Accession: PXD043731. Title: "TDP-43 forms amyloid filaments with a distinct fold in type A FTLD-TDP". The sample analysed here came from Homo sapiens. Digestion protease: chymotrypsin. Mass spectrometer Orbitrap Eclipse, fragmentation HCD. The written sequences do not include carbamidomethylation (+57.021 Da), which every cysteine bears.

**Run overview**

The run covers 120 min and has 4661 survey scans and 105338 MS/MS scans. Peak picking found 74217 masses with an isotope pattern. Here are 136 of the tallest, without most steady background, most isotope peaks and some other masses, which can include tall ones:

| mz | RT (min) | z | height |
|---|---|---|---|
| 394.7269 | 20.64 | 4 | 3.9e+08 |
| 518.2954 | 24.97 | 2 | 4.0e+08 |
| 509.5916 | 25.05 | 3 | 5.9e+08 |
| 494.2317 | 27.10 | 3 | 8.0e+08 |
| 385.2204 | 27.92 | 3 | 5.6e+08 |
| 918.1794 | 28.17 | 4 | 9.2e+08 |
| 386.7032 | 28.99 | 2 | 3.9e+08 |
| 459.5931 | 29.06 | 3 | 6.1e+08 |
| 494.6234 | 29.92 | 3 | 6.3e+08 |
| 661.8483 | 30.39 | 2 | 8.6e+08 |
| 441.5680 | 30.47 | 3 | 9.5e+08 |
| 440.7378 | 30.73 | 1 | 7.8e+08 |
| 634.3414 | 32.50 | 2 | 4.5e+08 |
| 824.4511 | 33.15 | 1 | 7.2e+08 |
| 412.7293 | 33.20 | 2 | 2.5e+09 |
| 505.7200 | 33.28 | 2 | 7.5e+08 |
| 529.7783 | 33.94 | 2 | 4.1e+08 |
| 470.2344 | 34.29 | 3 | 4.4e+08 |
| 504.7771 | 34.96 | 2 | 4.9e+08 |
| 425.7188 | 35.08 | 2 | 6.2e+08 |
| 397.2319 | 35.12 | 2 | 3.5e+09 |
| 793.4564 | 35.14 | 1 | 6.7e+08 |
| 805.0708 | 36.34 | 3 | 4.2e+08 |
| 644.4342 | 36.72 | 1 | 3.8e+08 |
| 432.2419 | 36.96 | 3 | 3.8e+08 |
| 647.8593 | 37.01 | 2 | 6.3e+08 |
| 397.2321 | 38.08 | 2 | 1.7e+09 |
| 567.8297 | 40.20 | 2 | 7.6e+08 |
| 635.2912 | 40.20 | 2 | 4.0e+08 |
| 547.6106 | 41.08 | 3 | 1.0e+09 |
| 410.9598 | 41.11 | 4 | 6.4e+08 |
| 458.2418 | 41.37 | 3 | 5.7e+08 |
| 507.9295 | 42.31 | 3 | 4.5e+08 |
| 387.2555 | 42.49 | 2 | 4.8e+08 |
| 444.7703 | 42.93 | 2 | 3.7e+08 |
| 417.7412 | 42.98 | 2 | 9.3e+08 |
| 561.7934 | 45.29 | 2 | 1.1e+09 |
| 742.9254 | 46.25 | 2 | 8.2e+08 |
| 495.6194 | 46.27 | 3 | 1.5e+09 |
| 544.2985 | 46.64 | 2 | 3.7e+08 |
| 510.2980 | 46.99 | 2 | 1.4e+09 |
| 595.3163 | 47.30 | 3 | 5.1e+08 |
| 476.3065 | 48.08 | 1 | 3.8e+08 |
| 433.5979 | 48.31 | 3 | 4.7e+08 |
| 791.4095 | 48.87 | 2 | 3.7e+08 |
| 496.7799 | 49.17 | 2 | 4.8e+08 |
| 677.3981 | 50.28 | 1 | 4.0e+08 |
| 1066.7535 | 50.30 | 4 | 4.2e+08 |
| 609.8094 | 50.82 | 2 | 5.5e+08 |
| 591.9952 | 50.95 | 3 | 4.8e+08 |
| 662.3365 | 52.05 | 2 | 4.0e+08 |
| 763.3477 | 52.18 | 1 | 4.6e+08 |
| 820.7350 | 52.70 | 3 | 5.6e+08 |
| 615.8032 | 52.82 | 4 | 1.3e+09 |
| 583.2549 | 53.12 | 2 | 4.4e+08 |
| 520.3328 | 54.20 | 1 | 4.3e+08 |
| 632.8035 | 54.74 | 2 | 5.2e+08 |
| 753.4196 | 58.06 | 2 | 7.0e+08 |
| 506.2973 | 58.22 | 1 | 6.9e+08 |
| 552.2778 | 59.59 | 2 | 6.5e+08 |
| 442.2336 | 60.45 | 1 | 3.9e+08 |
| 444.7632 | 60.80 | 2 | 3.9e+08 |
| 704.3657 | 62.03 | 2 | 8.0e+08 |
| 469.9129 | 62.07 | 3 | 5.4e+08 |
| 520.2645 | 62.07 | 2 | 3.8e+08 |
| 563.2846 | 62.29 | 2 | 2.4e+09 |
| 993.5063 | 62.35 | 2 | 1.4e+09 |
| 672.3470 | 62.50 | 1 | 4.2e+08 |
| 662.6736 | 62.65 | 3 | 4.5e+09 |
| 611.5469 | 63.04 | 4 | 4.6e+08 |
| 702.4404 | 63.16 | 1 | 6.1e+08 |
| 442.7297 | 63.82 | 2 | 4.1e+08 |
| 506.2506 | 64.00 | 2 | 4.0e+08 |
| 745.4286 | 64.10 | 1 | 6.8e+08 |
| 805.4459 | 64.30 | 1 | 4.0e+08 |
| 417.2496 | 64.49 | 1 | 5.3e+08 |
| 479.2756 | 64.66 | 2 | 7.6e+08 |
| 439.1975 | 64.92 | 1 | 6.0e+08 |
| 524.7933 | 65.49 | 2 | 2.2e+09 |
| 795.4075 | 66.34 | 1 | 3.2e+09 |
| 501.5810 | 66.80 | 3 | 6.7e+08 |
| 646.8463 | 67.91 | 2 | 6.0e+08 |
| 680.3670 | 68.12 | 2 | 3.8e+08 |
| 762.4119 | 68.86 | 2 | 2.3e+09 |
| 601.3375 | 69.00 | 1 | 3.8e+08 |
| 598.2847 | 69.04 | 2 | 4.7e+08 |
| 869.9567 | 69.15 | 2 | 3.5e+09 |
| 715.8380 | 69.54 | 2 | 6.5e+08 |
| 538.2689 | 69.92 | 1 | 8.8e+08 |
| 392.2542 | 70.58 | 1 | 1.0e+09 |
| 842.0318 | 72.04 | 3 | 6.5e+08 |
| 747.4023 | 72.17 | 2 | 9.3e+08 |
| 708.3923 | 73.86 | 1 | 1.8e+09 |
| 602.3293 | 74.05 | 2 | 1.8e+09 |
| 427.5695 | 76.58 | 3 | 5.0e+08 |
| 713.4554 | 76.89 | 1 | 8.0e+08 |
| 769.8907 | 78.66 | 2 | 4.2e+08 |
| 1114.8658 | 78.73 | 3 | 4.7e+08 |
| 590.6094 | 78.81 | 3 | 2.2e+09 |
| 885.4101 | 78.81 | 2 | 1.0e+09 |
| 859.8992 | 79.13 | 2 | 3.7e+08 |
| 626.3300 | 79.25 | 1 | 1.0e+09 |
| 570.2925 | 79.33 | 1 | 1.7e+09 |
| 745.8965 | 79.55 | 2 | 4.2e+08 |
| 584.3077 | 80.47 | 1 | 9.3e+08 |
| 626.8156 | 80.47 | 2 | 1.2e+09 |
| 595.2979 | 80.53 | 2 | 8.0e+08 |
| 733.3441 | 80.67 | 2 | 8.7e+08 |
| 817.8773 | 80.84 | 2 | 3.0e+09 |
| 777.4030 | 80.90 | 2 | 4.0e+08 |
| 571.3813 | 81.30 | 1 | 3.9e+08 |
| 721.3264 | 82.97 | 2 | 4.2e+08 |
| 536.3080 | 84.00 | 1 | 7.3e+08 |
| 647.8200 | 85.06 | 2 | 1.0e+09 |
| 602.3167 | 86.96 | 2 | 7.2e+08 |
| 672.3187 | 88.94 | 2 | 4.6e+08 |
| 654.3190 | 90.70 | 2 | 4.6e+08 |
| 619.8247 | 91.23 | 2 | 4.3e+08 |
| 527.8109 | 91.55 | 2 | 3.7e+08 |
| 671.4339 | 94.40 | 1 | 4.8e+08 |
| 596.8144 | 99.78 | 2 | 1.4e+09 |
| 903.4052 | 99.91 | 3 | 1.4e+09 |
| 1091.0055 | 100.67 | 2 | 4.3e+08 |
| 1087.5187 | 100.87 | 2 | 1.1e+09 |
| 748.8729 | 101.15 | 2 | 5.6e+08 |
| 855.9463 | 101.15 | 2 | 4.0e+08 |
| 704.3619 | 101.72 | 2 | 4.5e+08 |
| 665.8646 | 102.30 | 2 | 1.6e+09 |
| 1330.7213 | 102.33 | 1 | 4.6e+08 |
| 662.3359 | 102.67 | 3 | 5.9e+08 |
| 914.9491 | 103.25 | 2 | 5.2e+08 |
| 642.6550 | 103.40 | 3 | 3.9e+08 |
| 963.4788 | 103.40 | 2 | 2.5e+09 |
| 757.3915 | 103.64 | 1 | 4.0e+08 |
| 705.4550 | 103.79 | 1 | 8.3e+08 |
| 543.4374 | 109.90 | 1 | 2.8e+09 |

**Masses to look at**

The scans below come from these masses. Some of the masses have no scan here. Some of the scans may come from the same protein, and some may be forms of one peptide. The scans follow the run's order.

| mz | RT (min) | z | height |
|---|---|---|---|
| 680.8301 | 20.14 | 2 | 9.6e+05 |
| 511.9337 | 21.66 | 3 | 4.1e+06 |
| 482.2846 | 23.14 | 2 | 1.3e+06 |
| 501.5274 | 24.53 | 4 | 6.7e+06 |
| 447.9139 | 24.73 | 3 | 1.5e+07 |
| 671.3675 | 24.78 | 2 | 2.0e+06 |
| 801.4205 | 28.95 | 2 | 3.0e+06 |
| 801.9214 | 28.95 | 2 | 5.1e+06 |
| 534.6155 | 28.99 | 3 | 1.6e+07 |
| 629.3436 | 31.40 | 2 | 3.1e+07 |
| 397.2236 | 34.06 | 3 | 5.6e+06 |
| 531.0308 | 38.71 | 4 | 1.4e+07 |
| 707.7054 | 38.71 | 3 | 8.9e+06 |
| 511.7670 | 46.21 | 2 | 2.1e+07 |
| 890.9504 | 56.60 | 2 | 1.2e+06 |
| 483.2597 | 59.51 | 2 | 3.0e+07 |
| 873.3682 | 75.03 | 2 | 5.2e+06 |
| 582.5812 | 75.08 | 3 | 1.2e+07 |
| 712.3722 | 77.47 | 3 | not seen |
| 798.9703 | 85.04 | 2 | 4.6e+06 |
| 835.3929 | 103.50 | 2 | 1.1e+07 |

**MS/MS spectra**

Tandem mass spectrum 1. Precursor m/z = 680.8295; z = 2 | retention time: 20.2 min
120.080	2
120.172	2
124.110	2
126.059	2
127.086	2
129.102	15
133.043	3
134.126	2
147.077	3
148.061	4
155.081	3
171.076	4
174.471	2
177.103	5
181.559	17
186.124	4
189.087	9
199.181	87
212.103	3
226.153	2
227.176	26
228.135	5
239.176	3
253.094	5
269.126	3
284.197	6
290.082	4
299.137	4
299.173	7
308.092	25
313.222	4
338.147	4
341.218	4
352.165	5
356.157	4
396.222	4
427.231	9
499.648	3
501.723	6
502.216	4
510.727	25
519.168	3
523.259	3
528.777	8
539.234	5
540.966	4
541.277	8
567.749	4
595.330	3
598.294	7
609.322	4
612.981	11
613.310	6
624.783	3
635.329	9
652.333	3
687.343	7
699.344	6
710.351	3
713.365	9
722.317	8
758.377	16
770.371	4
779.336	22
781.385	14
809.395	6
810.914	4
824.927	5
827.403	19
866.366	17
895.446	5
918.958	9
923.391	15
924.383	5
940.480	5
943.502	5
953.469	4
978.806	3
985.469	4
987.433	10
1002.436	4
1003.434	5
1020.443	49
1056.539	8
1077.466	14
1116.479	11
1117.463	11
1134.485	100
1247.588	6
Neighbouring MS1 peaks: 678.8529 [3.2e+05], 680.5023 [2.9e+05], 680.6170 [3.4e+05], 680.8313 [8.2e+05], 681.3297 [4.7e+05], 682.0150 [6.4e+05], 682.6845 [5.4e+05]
Labelled peaks:
127.086  internal-GP-CO
133.043  immonium C(cam)
148.061  y1
155.081  internal-GP
186.124  internal-GK
199.181  a2
212.103  internal-GGP
227.176  b2
228.135  internal-IGG
269.126  internal-GGPG
284.197  b3
290.082  y2-H2O
299.137  internal-GPGS
308.092  y2
313.222  a4
341.218  b4
427.231  internal-PGSGK
501.723  y10-H2O(2+)
502.216  y10-NH3(2+)
510.727  y10(2+)
539.234  y11(2+)
567.749  y12(2+)
598.294  b13-H2O(2+)
722.317  y6
779.336  y7
866.366  y8
923.391  y9
1002.436  y10-H2O
1003.434  y10-H2O iso1
1020.443  y10
1077.466  y11
1116.479  y12-H2O
1117.463  y12-NH3
1134.485  y12
Proposed peptide: IIGGPGSGKGTQCE
ID confidence: 99%

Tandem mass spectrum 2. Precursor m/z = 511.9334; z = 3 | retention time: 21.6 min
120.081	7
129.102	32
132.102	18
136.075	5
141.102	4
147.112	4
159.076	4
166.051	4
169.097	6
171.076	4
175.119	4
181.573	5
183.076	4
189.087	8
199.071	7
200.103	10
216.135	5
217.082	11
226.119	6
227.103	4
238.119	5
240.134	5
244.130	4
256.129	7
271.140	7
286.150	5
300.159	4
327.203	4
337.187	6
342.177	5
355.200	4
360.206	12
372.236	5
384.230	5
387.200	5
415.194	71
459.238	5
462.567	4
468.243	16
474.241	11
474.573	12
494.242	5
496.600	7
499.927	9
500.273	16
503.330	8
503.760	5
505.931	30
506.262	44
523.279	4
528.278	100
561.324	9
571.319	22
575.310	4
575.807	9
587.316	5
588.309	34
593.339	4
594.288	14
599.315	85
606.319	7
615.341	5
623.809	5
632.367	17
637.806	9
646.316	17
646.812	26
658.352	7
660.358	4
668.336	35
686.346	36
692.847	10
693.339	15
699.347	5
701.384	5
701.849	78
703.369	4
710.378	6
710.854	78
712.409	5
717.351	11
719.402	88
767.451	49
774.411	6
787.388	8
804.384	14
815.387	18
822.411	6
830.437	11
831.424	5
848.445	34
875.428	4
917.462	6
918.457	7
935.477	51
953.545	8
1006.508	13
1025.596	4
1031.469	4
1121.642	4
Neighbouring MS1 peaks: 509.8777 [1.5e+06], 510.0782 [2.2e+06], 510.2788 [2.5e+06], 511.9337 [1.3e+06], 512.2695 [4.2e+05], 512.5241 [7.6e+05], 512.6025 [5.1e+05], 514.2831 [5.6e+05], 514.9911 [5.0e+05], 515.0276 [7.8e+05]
Labelled peaks:
132.102  y1
159.076  internal-AS
189.087  internal-SE-CO
199.071  internal-SE-H2O
216.135  internal-SK
217.082  internal-SE
256.129  b4-NH3(2+)
286.150  b2
300.159  b5(2+)
360.206  y6(2+)
372.236  internal-RSK
387.200  a3
415.194  b3
459.238  y8-H2O(2+)
468.243  y8(2+)
503.330  y4
503.760  y9(2+)
505.931  precursor-H2O(3+)
506.262  precursor-NH3(3+)
528.278  b4
571.319  a5
594.288  b10(2+)
599.315  b5
615.341  y5-NH3
632.367  y5
637.806  b11(2+)
658.352  a6
668.336  b6-H2O
686.346  b6
692.847  b12-H2O(2+)
693.339  b12-NH3(2+)
701.384  y6-H2O
701.849  b12(2+)
719.402  y6
815.387  b7
830.437  y7-H2O
831.424  y7-NH3
848.445  y7
917.462  y8-H2O
918.457  y8-NH3
935.477  y8
1006.508  y9
1031.469  b9
Proposed peptide: REELASESERSKL
ID confidence: 99%

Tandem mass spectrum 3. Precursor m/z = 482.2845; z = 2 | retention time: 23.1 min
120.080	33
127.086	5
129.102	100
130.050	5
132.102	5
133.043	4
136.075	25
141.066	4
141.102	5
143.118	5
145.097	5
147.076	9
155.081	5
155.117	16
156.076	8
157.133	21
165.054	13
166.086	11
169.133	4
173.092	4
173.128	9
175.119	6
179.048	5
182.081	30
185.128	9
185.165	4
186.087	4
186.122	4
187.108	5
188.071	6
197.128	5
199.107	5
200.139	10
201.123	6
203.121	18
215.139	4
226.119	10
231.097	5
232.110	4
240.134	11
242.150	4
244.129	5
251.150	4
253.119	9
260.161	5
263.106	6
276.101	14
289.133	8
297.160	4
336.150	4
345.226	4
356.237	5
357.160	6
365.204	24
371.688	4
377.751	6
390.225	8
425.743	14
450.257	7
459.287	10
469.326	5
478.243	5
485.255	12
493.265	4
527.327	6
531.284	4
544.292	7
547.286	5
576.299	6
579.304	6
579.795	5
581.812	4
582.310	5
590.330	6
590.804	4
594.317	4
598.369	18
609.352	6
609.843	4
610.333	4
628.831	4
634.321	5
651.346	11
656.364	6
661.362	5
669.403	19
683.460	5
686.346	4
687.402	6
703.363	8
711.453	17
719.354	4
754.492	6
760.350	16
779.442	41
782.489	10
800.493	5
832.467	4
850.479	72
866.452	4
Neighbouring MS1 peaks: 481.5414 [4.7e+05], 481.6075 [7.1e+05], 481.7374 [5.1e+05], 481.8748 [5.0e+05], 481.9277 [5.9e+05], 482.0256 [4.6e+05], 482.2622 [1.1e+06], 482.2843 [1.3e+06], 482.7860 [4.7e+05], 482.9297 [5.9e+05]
Labelled peaks:
136.075  immonium Y
157.133  a2
182.081  y1
185.128  b2
253.119  y2
390.225  y6(2+)
425.743  y7(2+)
469.326  b4
527.327  internal-KRLE
634.321  y5-NH3
651.346  y5
683.460  a6
711.453  b6
754.492  a7
779.442  y6
782.489  b7
832.467  y7-H2O
850.479  y7
Proposed peptide: IAKRLEAY
ID confidence: 99%

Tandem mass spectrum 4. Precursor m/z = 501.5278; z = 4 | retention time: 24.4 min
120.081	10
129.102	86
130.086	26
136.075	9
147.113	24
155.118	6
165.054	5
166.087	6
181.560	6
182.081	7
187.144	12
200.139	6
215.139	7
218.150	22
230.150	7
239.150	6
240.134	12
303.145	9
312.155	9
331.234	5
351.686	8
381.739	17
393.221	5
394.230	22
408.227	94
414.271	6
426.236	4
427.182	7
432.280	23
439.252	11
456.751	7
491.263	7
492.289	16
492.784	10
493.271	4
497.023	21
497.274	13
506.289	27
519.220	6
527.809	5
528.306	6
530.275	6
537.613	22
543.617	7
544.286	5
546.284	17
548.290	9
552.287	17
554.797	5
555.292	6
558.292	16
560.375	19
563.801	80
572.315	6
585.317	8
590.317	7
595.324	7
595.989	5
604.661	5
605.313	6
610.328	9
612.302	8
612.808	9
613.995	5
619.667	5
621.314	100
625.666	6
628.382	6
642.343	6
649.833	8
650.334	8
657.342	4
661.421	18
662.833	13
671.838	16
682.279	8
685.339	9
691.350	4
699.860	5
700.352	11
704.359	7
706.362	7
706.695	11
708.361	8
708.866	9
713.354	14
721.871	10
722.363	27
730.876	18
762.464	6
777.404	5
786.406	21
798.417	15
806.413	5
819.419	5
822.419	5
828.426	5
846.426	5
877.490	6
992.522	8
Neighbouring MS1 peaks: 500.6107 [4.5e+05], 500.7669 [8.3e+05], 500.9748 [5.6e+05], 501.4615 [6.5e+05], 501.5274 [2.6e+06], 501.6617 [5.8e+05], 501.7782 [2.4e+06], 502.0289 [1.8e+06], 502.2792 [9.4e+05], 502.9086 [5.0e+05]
Labelled peaks:
129.102  y1-H2O
130.086  y1-NH3
147.113  y1
187.144  internal-TI-CO
200.139  y2-H2O
215.139  internal-TI
218.150  y2
230.150  internal-TK
312.155  internal-PVD
331.234  y3
351.686  b6(2+)
381.739  y7(2+)
408.227  b7(2+)
414.271  y4-H2O
427.182  internal-PVDD
432.280  y4
439.252  y8(2+)
456.751  b8(2+)
497.023  precursor-H2O(4+)
497.274  precursor-NH3(4+)
506.289  b9(2+)
528.306  b4
554.797  b10-H2O(2+)
555.292  b10-NH3(2+)
558.292  b15(3+)
560.375  y5
563.801  b10(2+)
595.989  b16(3+)
612.302  b11-H2O(2+)
612.808  b11-NH3(2+)
619.667  b17(3+)
621.314  b11(2+)
661.421  y6
662.833  b12-H2O(2+)
671.838  b12(2+)
685.339  b6-NH3
713.354  b13-H2O(2+)
722.363  b13(2+)
762.464  y7
777.404  b14-H2O(2+)
786.406  b14(2+)
798.417  b7-NH3
828.426  b15-NH3(2+)
877.490  y8
992.522  y9
Proposed peptide: QRSRSSLPVDDTTKTIAK
ID confidence: 99%

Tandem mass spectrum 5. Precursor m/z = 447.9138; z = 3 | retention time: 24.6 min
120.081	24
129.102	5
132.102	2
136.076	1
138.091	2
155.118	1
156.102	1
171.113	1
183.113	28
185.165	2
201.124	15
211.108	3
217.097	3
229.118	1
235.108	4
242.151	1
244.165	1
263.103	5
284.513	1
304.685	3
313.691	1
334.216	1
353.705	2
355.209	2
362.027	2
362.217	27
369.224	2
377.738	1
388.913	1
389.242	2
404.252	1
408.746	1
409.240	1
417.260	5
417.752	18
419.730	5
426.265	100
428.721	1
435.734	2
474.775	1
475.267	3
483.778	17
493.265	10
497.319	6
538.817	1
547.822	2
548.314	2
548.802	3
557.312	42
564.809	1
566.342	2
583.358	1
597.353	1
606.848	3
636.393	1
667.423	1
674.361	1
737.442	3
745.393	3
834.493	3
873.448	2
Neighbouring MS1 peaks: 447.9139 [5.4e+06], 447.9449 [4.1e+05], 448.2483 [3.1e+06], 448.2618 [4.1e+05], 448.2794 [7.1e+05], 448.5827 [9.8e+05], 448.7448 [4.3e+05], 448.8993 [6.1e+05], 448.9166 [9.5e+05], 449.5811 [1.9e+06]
Labelled peaks:
120.081  immonium F
129.102  y1-H2O
201.124  a2
211.108  b2-H2O
229.118  b2
235.108  internal-FD-CO
244.165  y2
263.103  internal-FD
355.209  internal-PTR
369.224  y6-NH3(2+)
377.738  y6(2+)
417.260  y7-H2O(2+)
417.752  y7-NH3(2+)
426.265  y7(2+)
474.775  y8-H2O(2+)
475.267  y8-NH3(2+)
483.778  y8(2+)
497.319  y4
548.802  y9-NH3(2+)
557.312  y9(2+)
606.848  y10(2+)
636.393  y5-NH3
737.442  y6-NH3
834.493  y7-NH3
Proposed peptide: EVFDPTRPRPK
ID confidence: 99%

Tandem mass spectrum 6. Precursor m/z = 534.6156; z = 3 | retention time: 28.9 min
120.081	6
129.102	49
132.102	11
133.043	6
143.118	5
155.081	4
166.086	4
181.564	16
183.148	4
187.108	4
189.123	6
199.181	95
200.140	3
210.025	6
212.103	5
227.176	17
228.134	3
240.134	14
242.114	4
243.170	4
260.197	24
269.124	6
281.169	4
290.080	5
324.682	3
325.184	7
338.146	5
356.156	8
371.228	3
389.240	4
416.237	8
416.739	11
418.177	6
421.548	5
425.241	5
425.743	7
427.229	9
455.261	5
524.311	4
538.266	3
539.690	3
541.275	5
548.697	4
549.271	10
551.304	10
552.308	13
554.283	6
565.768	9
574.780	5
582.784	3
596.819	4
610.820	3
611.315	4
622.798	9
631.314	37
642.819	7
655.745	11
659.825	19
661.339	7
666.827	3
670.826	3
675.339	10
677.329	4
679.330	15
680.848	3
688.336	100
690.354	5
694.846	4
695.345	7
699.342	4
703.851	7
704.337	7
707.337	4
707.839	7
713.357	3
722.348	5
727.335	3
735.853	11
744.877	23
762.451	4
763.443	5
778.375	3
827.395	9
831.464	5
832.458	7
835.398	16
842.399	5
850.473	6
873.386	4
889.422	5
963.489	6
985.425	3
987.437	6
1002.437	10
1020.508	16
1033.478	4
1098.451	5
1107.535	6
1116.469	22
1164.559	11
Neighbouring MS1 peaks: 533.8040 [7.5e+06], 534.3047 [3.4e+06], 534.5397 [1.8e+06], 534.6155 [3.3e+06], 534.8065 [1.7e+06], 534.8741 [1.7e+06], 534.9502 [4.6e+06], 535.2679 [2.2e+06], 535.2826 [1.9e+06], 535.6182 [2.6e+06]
Compared with scan 1, the neutral mass is about 241.18 Da heavier. Shared peaks include that scan's b2. Shifted by that mass: that scan's y1 to 389.240 (y3 here), y2 to 549.271 (y4 here), y6 to 963.489 (y8 here), y7 to 1020.508 (y9 here), y9 to 1164.559 (y11 here).
Labelled peaks:
132.102  y1
133.043  immonium C(cam)
155.081  internal-GP
199.181  a2
212.103  internal-GGP
227.176  b2
228.134  internal-IGG
242.114  internal-PGS
243.170  y2-NH3
260.197  y2
269.124  internal-GGPG
290.080  internal-CE
371.228  y3-H2O
389.240  y3
418.177  internal-CEK
427.229  internal-PGSGK
549.271  y4
582.784  y11(2+)
622.798  y12-NH3(2+)
631.314  y12(2+)
659.825  y13(2+)
677.329  y5
679.330  y14-H2O(2+)
688.336  y14(2+)
744.877  y15(2+)
778.375  y6
835.398  y7
963.489  y8
1020.508  y9
1164.559  y11
Proposed peptide: IIGGPGSGKGTQCEKL
ID confidence: 99%

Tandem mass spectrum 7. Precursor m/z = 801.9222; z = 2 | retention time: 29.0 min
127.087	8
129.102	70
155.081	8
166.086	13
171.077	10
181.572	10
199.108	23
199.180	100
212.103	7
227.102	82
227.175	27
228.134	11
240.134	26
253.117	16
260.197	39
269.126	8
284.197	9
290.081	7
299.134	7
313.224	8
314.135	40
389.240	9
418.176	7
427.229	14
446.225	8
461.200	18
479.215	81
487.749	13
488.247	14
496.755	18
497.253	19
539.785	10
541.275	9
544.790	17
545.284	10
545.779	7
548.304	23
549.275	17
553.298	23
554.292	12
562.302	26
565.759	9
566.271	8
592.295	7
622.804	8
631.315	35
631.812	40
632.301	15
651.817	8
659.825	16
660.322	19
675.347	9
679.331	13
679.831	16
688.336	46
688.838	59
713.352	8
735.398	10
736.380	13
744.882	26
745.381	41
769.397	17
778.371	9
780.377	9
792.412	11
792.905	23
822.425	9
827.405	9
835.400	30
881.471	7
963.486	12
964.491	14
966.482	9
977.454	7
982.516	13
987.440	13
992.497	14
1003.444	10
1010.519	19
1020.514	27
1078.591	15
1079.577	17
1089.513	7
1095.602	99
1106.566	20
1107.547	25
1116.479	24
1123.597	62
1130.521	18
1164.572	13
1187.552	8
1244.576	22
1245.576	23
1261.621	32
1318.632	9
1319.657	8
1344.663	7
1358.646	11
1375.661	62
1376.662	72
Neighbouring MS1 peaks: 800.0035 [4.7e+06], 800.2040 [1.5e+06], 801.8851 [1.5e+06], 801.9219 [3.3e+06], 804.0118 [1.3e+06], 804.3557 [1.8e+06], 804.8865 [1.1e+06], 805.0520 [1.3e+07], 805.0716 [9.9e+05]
Labelled peaks:
199.180  a2
212.103  internal-GGP
227.175  b2
228.134  internal-IGG
260.197  y2
269.126  internal-GGPG
284.197  b3
299.134  internal-GPGS
389.240  y3
418.176  internal-CEK
427.229  internal-PGSGK
549.275  y4
622.804  y12-NH3(2+)
631.315  y12(2+)
631.812  y12(2+) iso1
659.825  y13(2+)
660.322  y13(2+) iso1
679.331  y14-H2O(2+)
679.831  y14-H2O(2+) iso1
688.336  y14(2+)
688.838  y14(2+) iso1
744.882  y15(2+)
745.381  y15(2+) iso1
778.371  y6
792.412  precursor-H2O(2+)
792.905  precursor-NH3(2+)
835.400  y7
963.486  y8
964.491  y8 iso1
1020.514  y9
1107.547  y10
1164.572  y11
1261.621  y12
1318.632  y13
1358.646  y14-NH3
1375.661  y14
1376.662  y14 iso1
Proposed peptide: IIGGPGSGKGTQCEKL as its M+1 isotope
ID confidence: 99%

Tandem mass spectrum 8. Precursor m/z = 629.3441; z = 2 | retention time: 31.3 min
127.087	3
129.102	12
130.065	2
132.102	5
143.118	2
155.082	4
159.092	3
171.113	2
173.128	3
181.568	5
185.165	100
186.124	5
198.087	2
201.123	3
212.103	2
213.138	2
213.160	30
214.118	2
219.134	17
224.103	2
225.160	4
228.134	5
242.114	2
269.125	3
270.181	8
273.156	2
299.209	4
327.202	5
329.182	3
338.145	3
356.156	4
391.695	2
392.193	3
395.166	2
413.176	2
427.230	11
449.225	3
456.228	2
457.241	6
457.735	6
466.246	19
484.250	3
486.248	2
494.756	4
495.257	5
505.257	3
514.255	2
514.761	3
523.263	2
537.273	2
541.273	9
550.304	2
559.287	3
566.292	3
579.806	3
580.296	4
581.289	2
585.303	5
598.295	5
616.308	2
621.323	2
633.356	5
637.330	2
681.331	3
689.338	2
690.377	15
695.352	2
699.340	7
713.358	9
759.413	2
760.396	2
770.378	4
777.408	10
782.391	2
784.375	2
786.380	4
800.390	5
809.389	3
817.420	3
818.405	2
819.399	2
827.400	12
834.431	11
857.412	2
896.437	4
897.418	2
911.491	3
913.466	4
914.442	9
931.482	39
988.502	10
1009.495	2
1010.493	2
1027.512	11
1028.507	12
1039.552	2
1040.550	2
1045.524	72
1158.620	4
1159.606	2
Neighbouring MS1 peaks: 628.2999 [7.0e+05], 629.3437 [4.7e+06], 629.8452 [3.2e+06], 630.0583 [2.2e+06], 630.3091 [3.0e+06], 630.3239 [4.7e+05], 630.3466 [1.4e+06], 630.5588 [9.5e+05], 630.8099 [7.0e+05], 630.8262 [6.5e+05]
Labelled peaks:
127.087  internal-GP-CO
132.102  y1
143.118  internal-IG-CO
155.082  internal-GP
171.113  internal-IG
185.165  a2
186.124  internal-GK
201.123  y2-H2O
212.103  internal-GGP
213.160  b2
219.134  y2
224.103  internal-PGS-H2O
228.134  internal-IGG
242.114  internal-PGS
269.125  internal-GGPG
270.181  b3
273.156  internal-SGK
299.209  a4
327.202  b4
329.182  y3-H2O
427.230  internal-PGSGK
457.241  y10-H2O(2+)
457.735  y10-NH3(2+)
466.246  y10(2+)
484.250  internal-PGSGKG
486.248  y11-NH3(2+)
494.756  y11(2+)
505.257  y5
523.263  y12(2+)
579.806  y13(2+)
633.356  y6
690.377  y7
777.408  y8
834.431  y9
911.491  b11
913.466  y10-H2O
931.482  y10
988.502  y11
1027.512  y12-H2O
1028.507  y12-NH3
1039.552  b12
1040.550  b12 iso1
1045.524  y12
1158.620  y13
Proposed peptide: VIGGPGSGKGTQSL
ID confidence: 99%

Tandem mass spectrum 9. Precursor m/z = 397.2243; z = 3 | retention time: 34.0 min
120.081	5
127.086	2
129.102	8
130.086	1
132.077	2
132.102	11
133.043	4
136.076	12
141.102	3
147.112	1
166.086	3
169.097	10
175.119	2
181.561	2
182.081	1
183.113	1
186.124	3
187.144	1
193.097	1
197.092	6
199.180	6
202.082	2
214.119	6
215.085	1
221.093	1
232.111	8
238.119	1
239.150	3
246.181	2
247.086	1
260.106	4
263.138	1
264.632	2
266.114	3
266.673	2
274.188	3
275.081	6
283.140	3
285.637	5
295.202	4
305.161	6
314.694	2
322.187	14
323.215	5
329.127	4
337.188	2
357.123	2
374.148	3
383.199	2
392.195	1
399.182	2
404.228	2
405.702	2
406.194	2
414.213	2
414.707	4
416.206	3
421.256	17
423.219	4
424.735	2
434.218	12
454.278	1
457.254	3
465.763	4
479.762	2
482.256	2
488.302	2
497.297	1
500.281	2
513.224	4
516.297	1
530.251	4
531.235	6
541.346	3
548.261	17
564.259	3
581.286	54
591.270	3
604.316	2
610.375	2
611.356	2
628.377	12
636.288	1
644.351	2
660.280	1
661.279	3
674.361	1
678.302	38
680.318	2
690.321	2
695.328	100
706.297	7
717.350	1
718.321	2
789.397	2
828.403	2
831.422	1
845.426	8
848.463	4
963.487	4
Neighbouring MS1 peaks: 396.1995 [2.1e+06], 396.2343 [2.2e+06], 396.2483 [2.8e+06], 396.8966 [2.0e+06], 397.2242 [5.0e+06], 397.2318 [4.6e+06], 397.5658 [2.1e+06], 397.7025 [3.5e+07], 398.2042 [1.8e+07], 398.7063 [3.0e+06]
Labelled peaks:
129.102  y1-H2O
130.086  y1-NH3
136.076  immonium Y
147.112  y1
199.180  a2
246.181  y2
314.694  y5(2+)
424.735  y7(2+)
610.375  y5-H2O
611.356  y5-NH3
628.377  y5
848.463  y7
963.487  y8
Proposed peptide: LIDGYPREVK
ID confidence: 85%

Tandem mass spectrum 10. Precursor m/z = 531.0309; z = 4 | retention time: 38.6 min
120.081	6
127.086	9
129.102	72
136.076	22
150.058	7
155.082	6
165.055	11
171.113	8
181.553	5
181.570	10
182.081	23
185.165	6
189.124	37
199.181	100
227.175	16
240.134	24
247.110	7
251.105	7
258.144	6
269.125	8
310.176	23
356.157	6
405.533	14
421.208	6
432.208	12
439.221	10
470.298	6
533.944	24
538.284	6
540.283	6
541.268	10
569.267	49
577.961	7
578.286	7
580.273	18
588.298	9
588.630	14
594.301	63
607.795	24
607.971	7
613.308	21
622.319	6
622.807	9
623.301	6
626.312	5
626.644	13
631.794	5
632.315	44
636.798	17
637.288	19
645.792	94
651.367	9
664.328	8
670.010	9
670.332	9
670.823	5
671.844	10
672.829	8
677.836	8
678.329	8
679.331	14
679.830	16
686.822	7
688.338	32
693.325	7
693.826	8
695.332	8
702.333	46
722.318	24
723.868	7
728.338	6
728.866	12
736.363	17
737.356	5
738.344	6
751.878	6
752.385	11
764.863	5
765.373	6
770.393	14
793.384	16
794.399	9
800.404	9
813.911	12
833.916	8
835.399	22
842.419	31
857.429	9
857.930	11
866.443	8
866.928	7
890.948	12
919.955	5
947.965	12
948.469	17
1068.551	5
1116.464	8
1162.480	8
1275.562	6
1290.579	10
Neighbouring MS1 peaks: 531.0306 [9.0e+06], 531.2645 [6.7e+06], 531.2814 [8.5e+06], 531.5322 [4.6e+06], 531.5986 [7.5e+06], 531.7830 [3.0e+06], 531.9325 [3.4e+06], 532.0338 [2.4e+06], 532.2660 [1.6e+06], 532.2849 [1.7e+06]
Compared with scan 6, the neutral mass is about 519.27 Da heavier. Shared peaks include scan 6's b2. Moved by the same mass, divided by the ion's charge: scan 6's y1 to 651.367 (y5 here), y11(2+) to 842.419 (y15(2+) here), y12(2+) to 890.948 (y16(2+) here), y14(2+) to 947.965 (y18(2+) here).
Labelled peaks:
136.076  immonium Y
182.081  y1
199.181  a2
227.175  b2
269.125  internal-GGPG
310.176  y2
421.208  y3-H2O
439.221  y3
470.298  internal-EKLV
538.284  y4
594.301  y16(3+)
613.308  y17(3+)
632.315  y18(3+)
651.367  y5
670.010  y19(3+)
677.836  y11(2+)
770.393  y13(2+)
813.911  y14(2+)
833.916  y15-NH3(2+)
842.419  y15(2+)
890.948  y16(2+)
947.965  y18(2+)
948.469  y18(2+) iso1
Proposed peptide: IIGGPGSGKGTQCEKLVEKY
ID confidence: 99%

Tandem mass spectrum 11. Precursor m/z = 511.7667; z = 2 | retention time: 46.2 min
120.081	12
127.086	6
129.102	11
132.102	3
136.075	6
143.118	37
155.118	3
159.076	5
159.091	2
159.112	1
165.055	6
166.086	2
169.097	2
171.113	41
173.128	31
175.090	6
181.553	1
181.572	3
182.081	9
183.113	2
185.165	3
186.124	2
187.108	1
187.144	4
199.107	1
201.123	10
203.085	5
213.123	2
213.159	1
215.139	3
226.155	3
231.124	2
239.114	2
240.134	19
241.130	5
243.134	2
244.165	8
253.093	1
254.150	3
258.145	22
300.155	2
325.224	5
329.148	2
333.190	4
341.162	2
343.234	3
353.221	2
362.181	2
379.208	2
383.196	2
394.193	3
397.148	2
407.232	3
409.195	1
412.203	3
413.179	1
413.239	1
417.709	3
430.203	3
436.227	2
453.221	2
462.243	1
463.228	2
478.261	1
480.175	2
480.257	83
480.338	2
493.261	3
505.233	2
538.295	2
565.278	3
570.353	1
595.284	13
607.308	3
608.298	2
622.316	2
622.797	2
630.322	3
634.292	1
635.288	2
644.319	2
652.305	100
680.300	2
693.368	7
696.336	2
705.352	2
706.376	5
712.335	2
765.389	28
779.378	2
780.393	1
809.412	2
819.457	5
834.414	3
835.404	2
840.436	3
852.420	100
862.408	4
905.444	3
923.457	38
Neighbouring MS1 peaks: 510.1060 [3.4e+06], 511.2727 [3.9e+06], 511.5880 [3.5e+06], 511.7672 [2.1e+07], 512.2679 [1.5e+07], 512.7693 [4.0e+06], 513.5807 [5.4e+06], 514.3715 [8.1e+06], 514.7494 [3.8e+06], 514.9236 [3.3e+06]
Labelled peaks:
120.081  immonium F
143.118  a2
159.076  internal-AS
166.086  y1
171.113  b2
173.128  internal-SL-CO
183.113  internal-SL-H2O
201.123  internal-SL
240.134  b3-H2O
258.145  b3
353.221  b4-H2O
362.181  y3-NH3
379.208  y3
383.196  y7(2+)
417.709  y8-H2O(2+)
430.203  internal-GDTR
462.243  y4-H2O
463.228  y4-NH3
480.257  y4
595.284  y5
634.292  y6-H2O
644.319  b7
652.305  y6
765.389  y7
834.414  y8-H2O
852.420  y8
905.444  y9-H2O
923.457  y9
Proposed peptide: VASLGDTRGF
ID confidence: 99%

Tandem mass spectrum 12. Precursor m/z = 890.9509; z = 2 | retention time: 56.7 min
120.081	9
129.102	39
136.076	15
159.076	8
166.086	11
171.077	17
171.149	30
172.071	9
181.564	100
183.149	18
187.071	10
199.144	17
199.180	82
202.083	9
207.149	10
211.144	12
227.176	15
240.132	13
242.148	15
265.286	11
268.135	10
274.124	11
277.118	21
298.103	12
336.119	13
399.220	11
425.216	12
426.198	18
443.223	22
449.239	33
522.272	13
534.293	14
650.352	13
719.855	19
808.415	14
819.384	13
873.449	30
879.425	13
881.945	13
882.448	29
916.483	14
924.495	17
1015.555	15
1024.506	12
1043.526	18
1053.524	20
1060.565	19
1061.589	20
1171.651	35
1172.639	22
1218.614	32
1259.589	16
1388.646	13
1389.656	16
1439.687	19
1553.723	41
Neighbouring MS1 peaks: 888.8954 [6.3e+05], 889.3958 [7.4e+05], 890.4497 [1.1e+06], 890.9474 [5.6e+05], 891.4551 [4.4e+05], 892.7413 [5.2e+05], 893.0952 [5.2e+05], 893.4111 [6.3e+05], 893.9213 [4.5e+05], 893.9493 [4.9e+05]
Labelled peaks:
120.081  immonium F
136.076  immonium Y
166.086  y1
199.180  a2
227.176  b2
277.118  y2-H2O
336.119  internal-DGY
399.220  b4
443.223  internal-KQGE
522.272  b9(2+)
650.352  b11(2+)
719.855  y12(2+)
819.384  y7-NH3
881.945  precursor-NH3(2+)
882.448  precursor-NH3(2+) iso1
1171.651  b10
1218.614  y10
1553.723  y13
Proposed peptide: LIDGYPREVKQGEEF as its M+1 isotope
ID confidence: 99%

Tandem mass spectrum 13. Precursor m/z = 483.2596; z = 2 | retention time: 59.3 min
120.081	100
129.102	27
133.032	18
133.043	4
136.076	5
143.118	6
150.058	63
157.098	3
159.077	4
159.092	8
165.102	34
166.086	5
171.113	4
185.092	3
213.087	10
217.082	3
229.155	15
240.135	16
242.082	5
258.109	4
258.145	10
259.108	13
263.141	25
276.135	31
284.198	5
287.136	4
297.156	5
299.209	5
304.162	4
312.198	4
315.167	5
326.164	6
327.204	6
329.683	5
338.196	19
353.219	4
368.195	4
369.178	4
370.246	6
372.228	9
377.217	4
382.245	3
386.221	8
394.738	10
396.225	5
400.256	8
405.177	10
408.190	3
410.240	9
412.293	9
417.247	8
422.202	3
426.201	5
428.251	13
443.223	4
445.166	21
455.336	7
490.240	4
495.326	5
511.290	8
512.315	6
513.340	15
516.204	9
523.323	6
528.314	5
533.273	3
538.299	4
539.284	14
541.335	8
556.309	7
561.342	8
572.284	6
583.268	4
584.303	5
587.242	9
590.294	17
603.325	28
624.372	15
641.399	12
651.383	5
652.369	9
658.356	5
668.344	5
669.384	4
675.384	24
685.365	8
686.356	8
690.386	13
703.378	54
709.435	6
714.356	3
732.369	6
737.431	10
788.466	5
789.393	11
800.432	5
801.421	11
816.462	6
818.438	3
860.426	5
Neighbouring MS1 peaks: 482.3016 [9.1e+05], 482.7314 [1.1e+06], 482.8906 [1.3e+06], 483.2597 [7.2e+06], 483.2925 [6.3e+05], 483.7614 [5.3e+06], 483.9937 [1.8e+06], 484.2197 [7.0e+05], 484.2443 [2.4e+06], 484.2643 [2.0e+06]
Labelled peaks:
120.081  immonium F
150.058  y1
259.108  b2-NH3
263.141  y2
276.135  b2
284.198  internal-GLI
287.136  b5-NH3(2+)
297.156  internal-EKG-H2O
299.209  internal-KGL
315.167  internal-EKG
405.177  b3
412.293  internal-KGLI
428.251  internal-EKGL
443.223  internal-QEKG
533.273  b4
561.342  y5
572.284  b5-H2O
590.294  b5
675.384  a6
685.365  b6-H2O
686.356  b6-NH3
690.386  y6
703.378  b6
788.466  a7
800.432  y7-H2O
801.421  y7-NH3
816.462  b7
818.438  y7
Proposed peptide: FQEKGLIM
ID confidence: 99%

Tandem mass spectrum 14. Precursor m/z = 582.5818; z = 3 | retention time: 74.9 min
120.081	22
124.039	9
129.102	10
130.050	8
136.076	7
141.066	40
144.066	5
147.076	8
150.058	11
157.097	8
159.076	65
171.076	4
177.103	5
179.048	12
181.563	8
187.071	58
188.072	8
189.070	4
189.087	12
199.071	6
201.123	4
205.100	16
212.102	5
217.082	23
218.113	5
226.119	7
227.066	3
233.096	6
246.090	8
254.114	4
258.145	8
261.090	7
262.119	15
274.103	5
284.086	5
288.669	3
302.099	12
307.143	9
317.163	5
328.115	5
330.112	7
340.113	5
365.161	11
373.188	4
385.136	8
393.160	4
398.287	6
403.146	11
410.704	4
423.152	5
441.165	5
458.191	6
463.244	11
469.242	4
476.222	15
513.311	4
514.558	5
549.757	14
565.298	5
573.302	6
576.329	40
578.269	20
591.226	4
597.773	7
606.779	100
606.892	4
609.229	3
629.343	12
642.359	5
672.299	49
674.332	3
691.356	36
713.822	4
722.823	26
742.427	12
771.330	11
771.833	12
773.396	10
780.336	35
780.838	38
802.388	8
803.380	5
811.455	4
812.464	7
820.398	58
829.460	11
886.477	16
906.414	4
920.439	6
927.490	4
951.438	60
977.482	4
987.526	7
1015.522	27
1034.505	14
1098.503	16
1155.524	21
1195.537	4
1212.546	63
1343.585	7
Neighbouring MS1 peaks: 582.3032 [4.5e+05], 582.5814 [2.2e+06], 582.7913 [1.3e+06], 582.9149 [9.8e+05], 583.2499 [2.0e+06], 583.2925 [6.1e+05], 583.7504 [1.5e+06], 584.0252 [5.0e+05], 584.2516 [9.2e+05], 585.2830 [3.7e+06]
Labelled peaks:
120.081  immonium F
159.076  a2
179.048  y1
187.071  b2
189.070  internal-MG
189.087  internal-DT-CO
199.071  internal-DT-H2O
205.100  internal-TM-CO
217.082  internal-DT
233.096  internal-TM
246.090  internal-MGG
261.090  internal-ME
262.119  internal-GGF
274.103  a3
284.086  b3-H2O
288.669  y4(2+)
302.099  b3
307.143  y2
385.136  b4-H2O
393.160  internal-MGGF
398.287  internal-LRK
403.146  b4
410.704  y6(2+)
463.244  y3
476.222  y7(2+)
513.311  internal-DLRK
549.757  y8(2+)
576.329  y4
578.269  y9(2+)
597.773  y10-H2O(2+)
606.779  y10(2+)
672.299  y11(2+)
674.332  y5-NH3
691.356  y5
713.822  y12-H2O(2+)
722.823  y12(2+)
771.330  y13-H2O(2+)
771.833  y13-H2O(2+) iso1
780.336  y13(2+)
780.838  y13(2+) iso1
802.388  y6-H2O
820.398  y6
951.438  y7
1098.503  y8
1155.524  y9
1212.546  y10
1343.585  y11
Proposed peptide: GEDTMGGFMEDLRKC
ID confidence: 99%

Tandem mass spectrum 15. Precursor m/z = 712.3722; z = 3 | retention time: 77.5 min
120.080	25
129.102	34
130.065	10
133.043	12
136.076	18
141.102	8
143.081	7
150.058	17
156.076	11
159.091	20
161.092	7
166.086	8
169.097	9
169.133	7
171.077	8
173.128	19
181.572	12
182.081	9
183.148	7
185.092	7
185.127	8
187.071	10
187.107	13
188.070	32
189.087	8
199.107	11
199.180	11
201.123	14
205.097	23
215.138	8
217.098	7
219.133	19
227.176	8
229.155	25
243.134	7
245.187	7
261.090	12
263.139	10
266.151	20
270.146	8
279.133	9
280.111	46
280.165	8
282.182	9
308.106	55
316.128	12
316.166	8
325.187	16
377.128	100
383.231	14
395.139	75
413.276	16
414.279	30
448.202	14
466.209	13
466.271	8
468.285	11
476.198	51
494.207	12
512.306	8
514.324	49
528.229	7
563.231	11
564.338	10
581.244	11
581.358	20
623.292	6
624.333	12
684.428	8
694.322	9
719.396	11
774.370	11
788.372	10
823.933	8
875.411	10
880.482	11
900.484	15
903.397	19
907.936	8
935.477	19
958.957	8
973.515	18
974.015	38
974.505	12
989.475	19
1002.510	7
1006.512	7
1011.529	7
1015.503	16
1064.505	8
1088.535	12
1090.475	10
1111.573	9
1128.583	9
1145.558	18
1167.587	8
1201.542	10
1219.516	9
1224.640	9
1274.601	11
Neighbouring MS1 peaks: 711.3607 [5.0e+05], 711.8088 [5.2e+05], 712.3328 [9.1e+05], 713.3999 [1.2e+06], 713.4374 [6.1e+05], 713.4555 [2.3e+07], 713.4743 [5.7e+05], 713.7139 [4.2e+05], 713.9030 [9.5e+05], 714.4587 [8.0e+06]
Labelled peaks:
161.092  a2
171.077  b2-H2O
189.087  b2
719.396  y6
823.933  y14(2+)
880.482  y15(2+)
935.477  y8
973.515  y17(2+)
974.015  y17(2+) iso1
989.475  y9-NH3
1006.512  y9
1015.503  b9
1111.573  b10-NH3
1128.583  b10
Proposed peptide: STGELLREELASESERSKL as its M+1 isotope
ID confidence: 90%

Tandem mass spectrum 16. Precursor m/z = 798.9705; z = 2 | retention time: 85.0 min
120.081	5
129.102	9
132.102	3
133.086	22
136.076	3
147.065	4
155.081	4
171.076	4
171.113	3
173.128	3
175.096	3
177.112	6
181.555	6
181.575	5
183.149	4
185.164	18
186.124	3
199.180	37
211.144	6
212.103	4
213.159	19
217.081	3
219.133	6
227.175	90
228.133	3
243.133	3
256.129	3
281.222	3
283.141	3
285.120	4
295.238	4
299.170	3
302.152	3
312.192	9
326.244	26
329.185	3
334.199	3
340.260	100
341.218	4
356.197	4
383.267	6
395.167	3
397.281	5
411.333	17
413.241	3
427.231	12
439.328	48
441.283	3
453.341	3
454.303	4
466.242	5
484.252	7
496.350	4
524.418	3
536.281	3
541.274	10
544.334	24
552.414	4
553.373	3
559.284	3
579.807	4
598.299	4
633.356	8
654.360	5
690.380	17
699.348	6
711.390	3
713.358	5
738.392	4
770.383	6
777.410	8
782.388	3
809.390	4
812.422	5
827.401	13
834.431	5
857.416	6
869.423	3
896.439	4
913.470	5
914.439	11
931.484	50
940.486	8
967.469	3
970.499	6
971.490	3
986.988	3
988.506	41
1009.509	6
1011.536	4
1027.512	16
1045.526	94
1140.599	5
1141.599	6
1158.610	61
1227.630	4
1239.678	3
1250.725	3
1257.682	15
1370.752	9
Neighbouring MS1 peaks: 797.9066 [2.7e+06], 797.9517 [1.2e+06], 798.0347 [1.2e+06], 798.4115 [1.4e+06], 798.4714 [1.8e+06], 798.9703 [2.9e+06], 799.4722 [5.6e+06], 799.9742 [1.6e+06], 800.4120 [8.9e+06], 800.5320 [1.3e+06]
Relative to scan 8, the neutral mass is about 339.25 Da heavier. The peaks in common include that scan's y8, y9, y10, y10(2+), y11, y12, y13 and y13(2+). Shifted by that mass: that scan's b2 to 552.414 (b5 here).
Labelled peaks:
132.102  y1
155.081  internal-GP
171.113  internal-IG
185.164  internal-LV-CO
186.124  internal-GK
199.180  a2
212.103  internal-GGP
213.159  internal-LV
219.133  y2
227.175  b2
228.133  internal-IGG
326.244  internal-ILV
329.185  y3-H2O
340.260  b3
383.267  internal-LVIG
411.333  a4
427.231  internal-PGSGK
439.328  b4
466.242  y10(2+)
484.252  internal-PGSGKG
524.418  a5
552.414  b5
579.807  y13(2+)
633.356  y6
690.380  y7
777.410  y8
834.431  y9
913.470  y10-H2O
931.484  y10
970.499  y11-H2O
988.506  y11
1027.512  y12-H2O
1045.526  y12
1140.599  y13-H2O
1141.599  y13-H2O iso1
1158.610  y13
1239.678  y14-H2O
1257.682  y14
1370.752  y15
Proposed peptide: IILVIGGPGSGKGTQSL
ID confidence: 99%

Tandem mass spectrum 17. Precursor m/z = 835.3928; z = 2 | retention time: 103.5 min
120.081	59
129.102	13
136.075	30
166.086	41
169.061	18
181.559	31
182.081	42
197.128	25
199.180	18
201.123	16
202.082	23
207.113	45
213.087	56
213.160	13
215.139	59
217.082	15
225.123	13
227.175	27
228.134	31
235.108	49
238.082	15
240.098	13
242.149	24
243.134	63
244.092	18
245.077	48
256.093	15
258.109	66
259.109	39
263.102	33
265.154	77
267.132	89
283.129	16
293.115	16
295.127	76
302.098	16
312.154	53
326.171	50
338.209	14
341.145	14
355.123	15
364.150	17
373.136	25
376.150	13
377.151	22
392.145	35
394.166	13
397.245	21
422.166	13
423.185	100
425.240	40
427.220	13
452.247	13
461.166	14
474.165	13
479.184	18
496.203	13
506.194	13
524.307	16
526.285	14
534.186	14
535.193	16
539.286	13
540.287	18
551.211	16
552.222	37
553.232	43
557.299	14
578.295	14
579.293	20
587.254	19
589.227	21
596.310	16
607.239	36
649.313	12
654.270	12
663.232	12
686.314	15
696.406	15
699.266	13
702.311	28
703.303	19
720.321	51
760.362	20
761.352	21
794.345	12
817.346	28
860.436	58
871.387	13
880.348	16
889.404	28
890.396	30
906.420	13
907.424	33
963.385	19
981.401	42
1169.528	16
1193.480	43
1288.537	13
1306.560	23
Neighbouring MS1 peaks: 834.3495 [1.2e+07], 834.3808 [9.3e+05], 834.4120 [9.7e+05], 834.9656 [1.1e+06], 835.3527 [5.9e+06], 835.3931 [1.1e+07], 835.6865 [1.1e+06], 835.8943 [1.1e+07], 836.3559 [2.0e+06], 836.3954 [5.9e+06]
Labelled peaks:
120.081  immonium F
166.086  y1
207.113  a2
235.108  b2
265.154  y2
326.171  internal-PDL
355.123  internal-EDQ-H2O
364.150  b3
373.136  internal-EDQ
392.145  internal-FED
425.240  internal-PDLV
427.220  internal-TPDL
461.166  b4-H2O
474.165  internal-CTPD
524.307  internal-PDLVV
589.227  b5-H2O
607.239  b5
702.311  b6-H2O
720.321  b6
880.348  b7
963.385  b8-H2O
981.401  b8
1193.480  b10
1306.560  b11
Proposed peptide: SFEDQICTPDLVVF
ID confidence: 99%

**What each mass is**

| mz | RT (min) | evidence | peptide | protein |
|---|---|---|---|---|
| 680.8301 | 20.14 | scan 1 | IIGGPGSGKGTQCE | AK5 |
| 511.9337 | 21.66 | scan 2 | REELASESERSKL | AK5 |
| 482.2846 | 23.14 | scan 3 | IAKRLEAY | AK5 |
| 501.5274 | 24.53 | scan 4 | QRSRSSLPVDDTTKTIAK | AK5 |
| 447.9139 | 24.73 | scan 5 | EVFDPTRPRPK | AK5 |
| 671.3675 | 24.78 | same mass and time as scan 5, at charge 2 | EVFDPTRPRPK | AK5 |
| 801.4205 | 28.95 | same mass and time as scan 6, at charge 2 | IIGGPGSGKGTQCEKL | AK5 |
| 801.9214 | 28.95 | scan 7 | IIGGPGSGKGTQCEKL as its M+1 isotope | AK5 |
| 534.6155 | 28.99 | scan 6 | IIGGPGSGKGTQCEKL | AK5 |
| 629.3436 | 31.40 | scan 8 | VIGGPGSGKGTQSL | AK5 |
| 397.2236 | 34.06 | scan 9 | LIDGYPREVK | AK5 |
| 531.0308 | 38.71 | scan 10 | IIGGPGSGKGTQCEKLVEKY | AK5 |
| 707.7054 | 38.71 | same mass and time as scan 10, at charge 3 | IIGGPGSGKGTQCEKLVEKY | AK5 |
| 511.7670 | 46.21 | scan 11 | VASLGDTRGF | AK5 |
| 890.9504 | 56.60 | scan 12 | LIDGYPREVKQGEEF as its M+1 isotope | AK5 |
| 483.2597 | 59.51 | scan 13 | FQEKGLIM | AK5 |
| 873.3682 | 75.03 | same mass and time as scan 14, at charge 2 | GEDTMGGFMEDLRKC | AK5 |
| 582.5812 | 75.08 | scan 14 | GEDTMGGFMEDLRKC | AK5 |
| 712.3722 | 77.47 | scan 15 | STGELLREELASESERSKL as its M+1 isotope | AK5 |
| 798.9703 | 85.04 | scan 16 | IILVIGGPGSGKGTQSL | AK5 |
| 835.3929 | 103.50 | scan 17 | SFEDQICTPDLVVF | AK5 |

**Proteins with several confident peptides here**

- Scans 1, 2, 3, 4, 5, 6, 7, 8, 9, 10, 11, 12, 13, 14, 15, 16 and 17: 16 peptides of Adenylate kinase isoenzyme 5 (AK5, Q9Y6K8). These scans cover residues 123-150, 229-242, 289-296, 362-376, 381-400, 406-424, 449-473 and 499-521 of its 562 residues.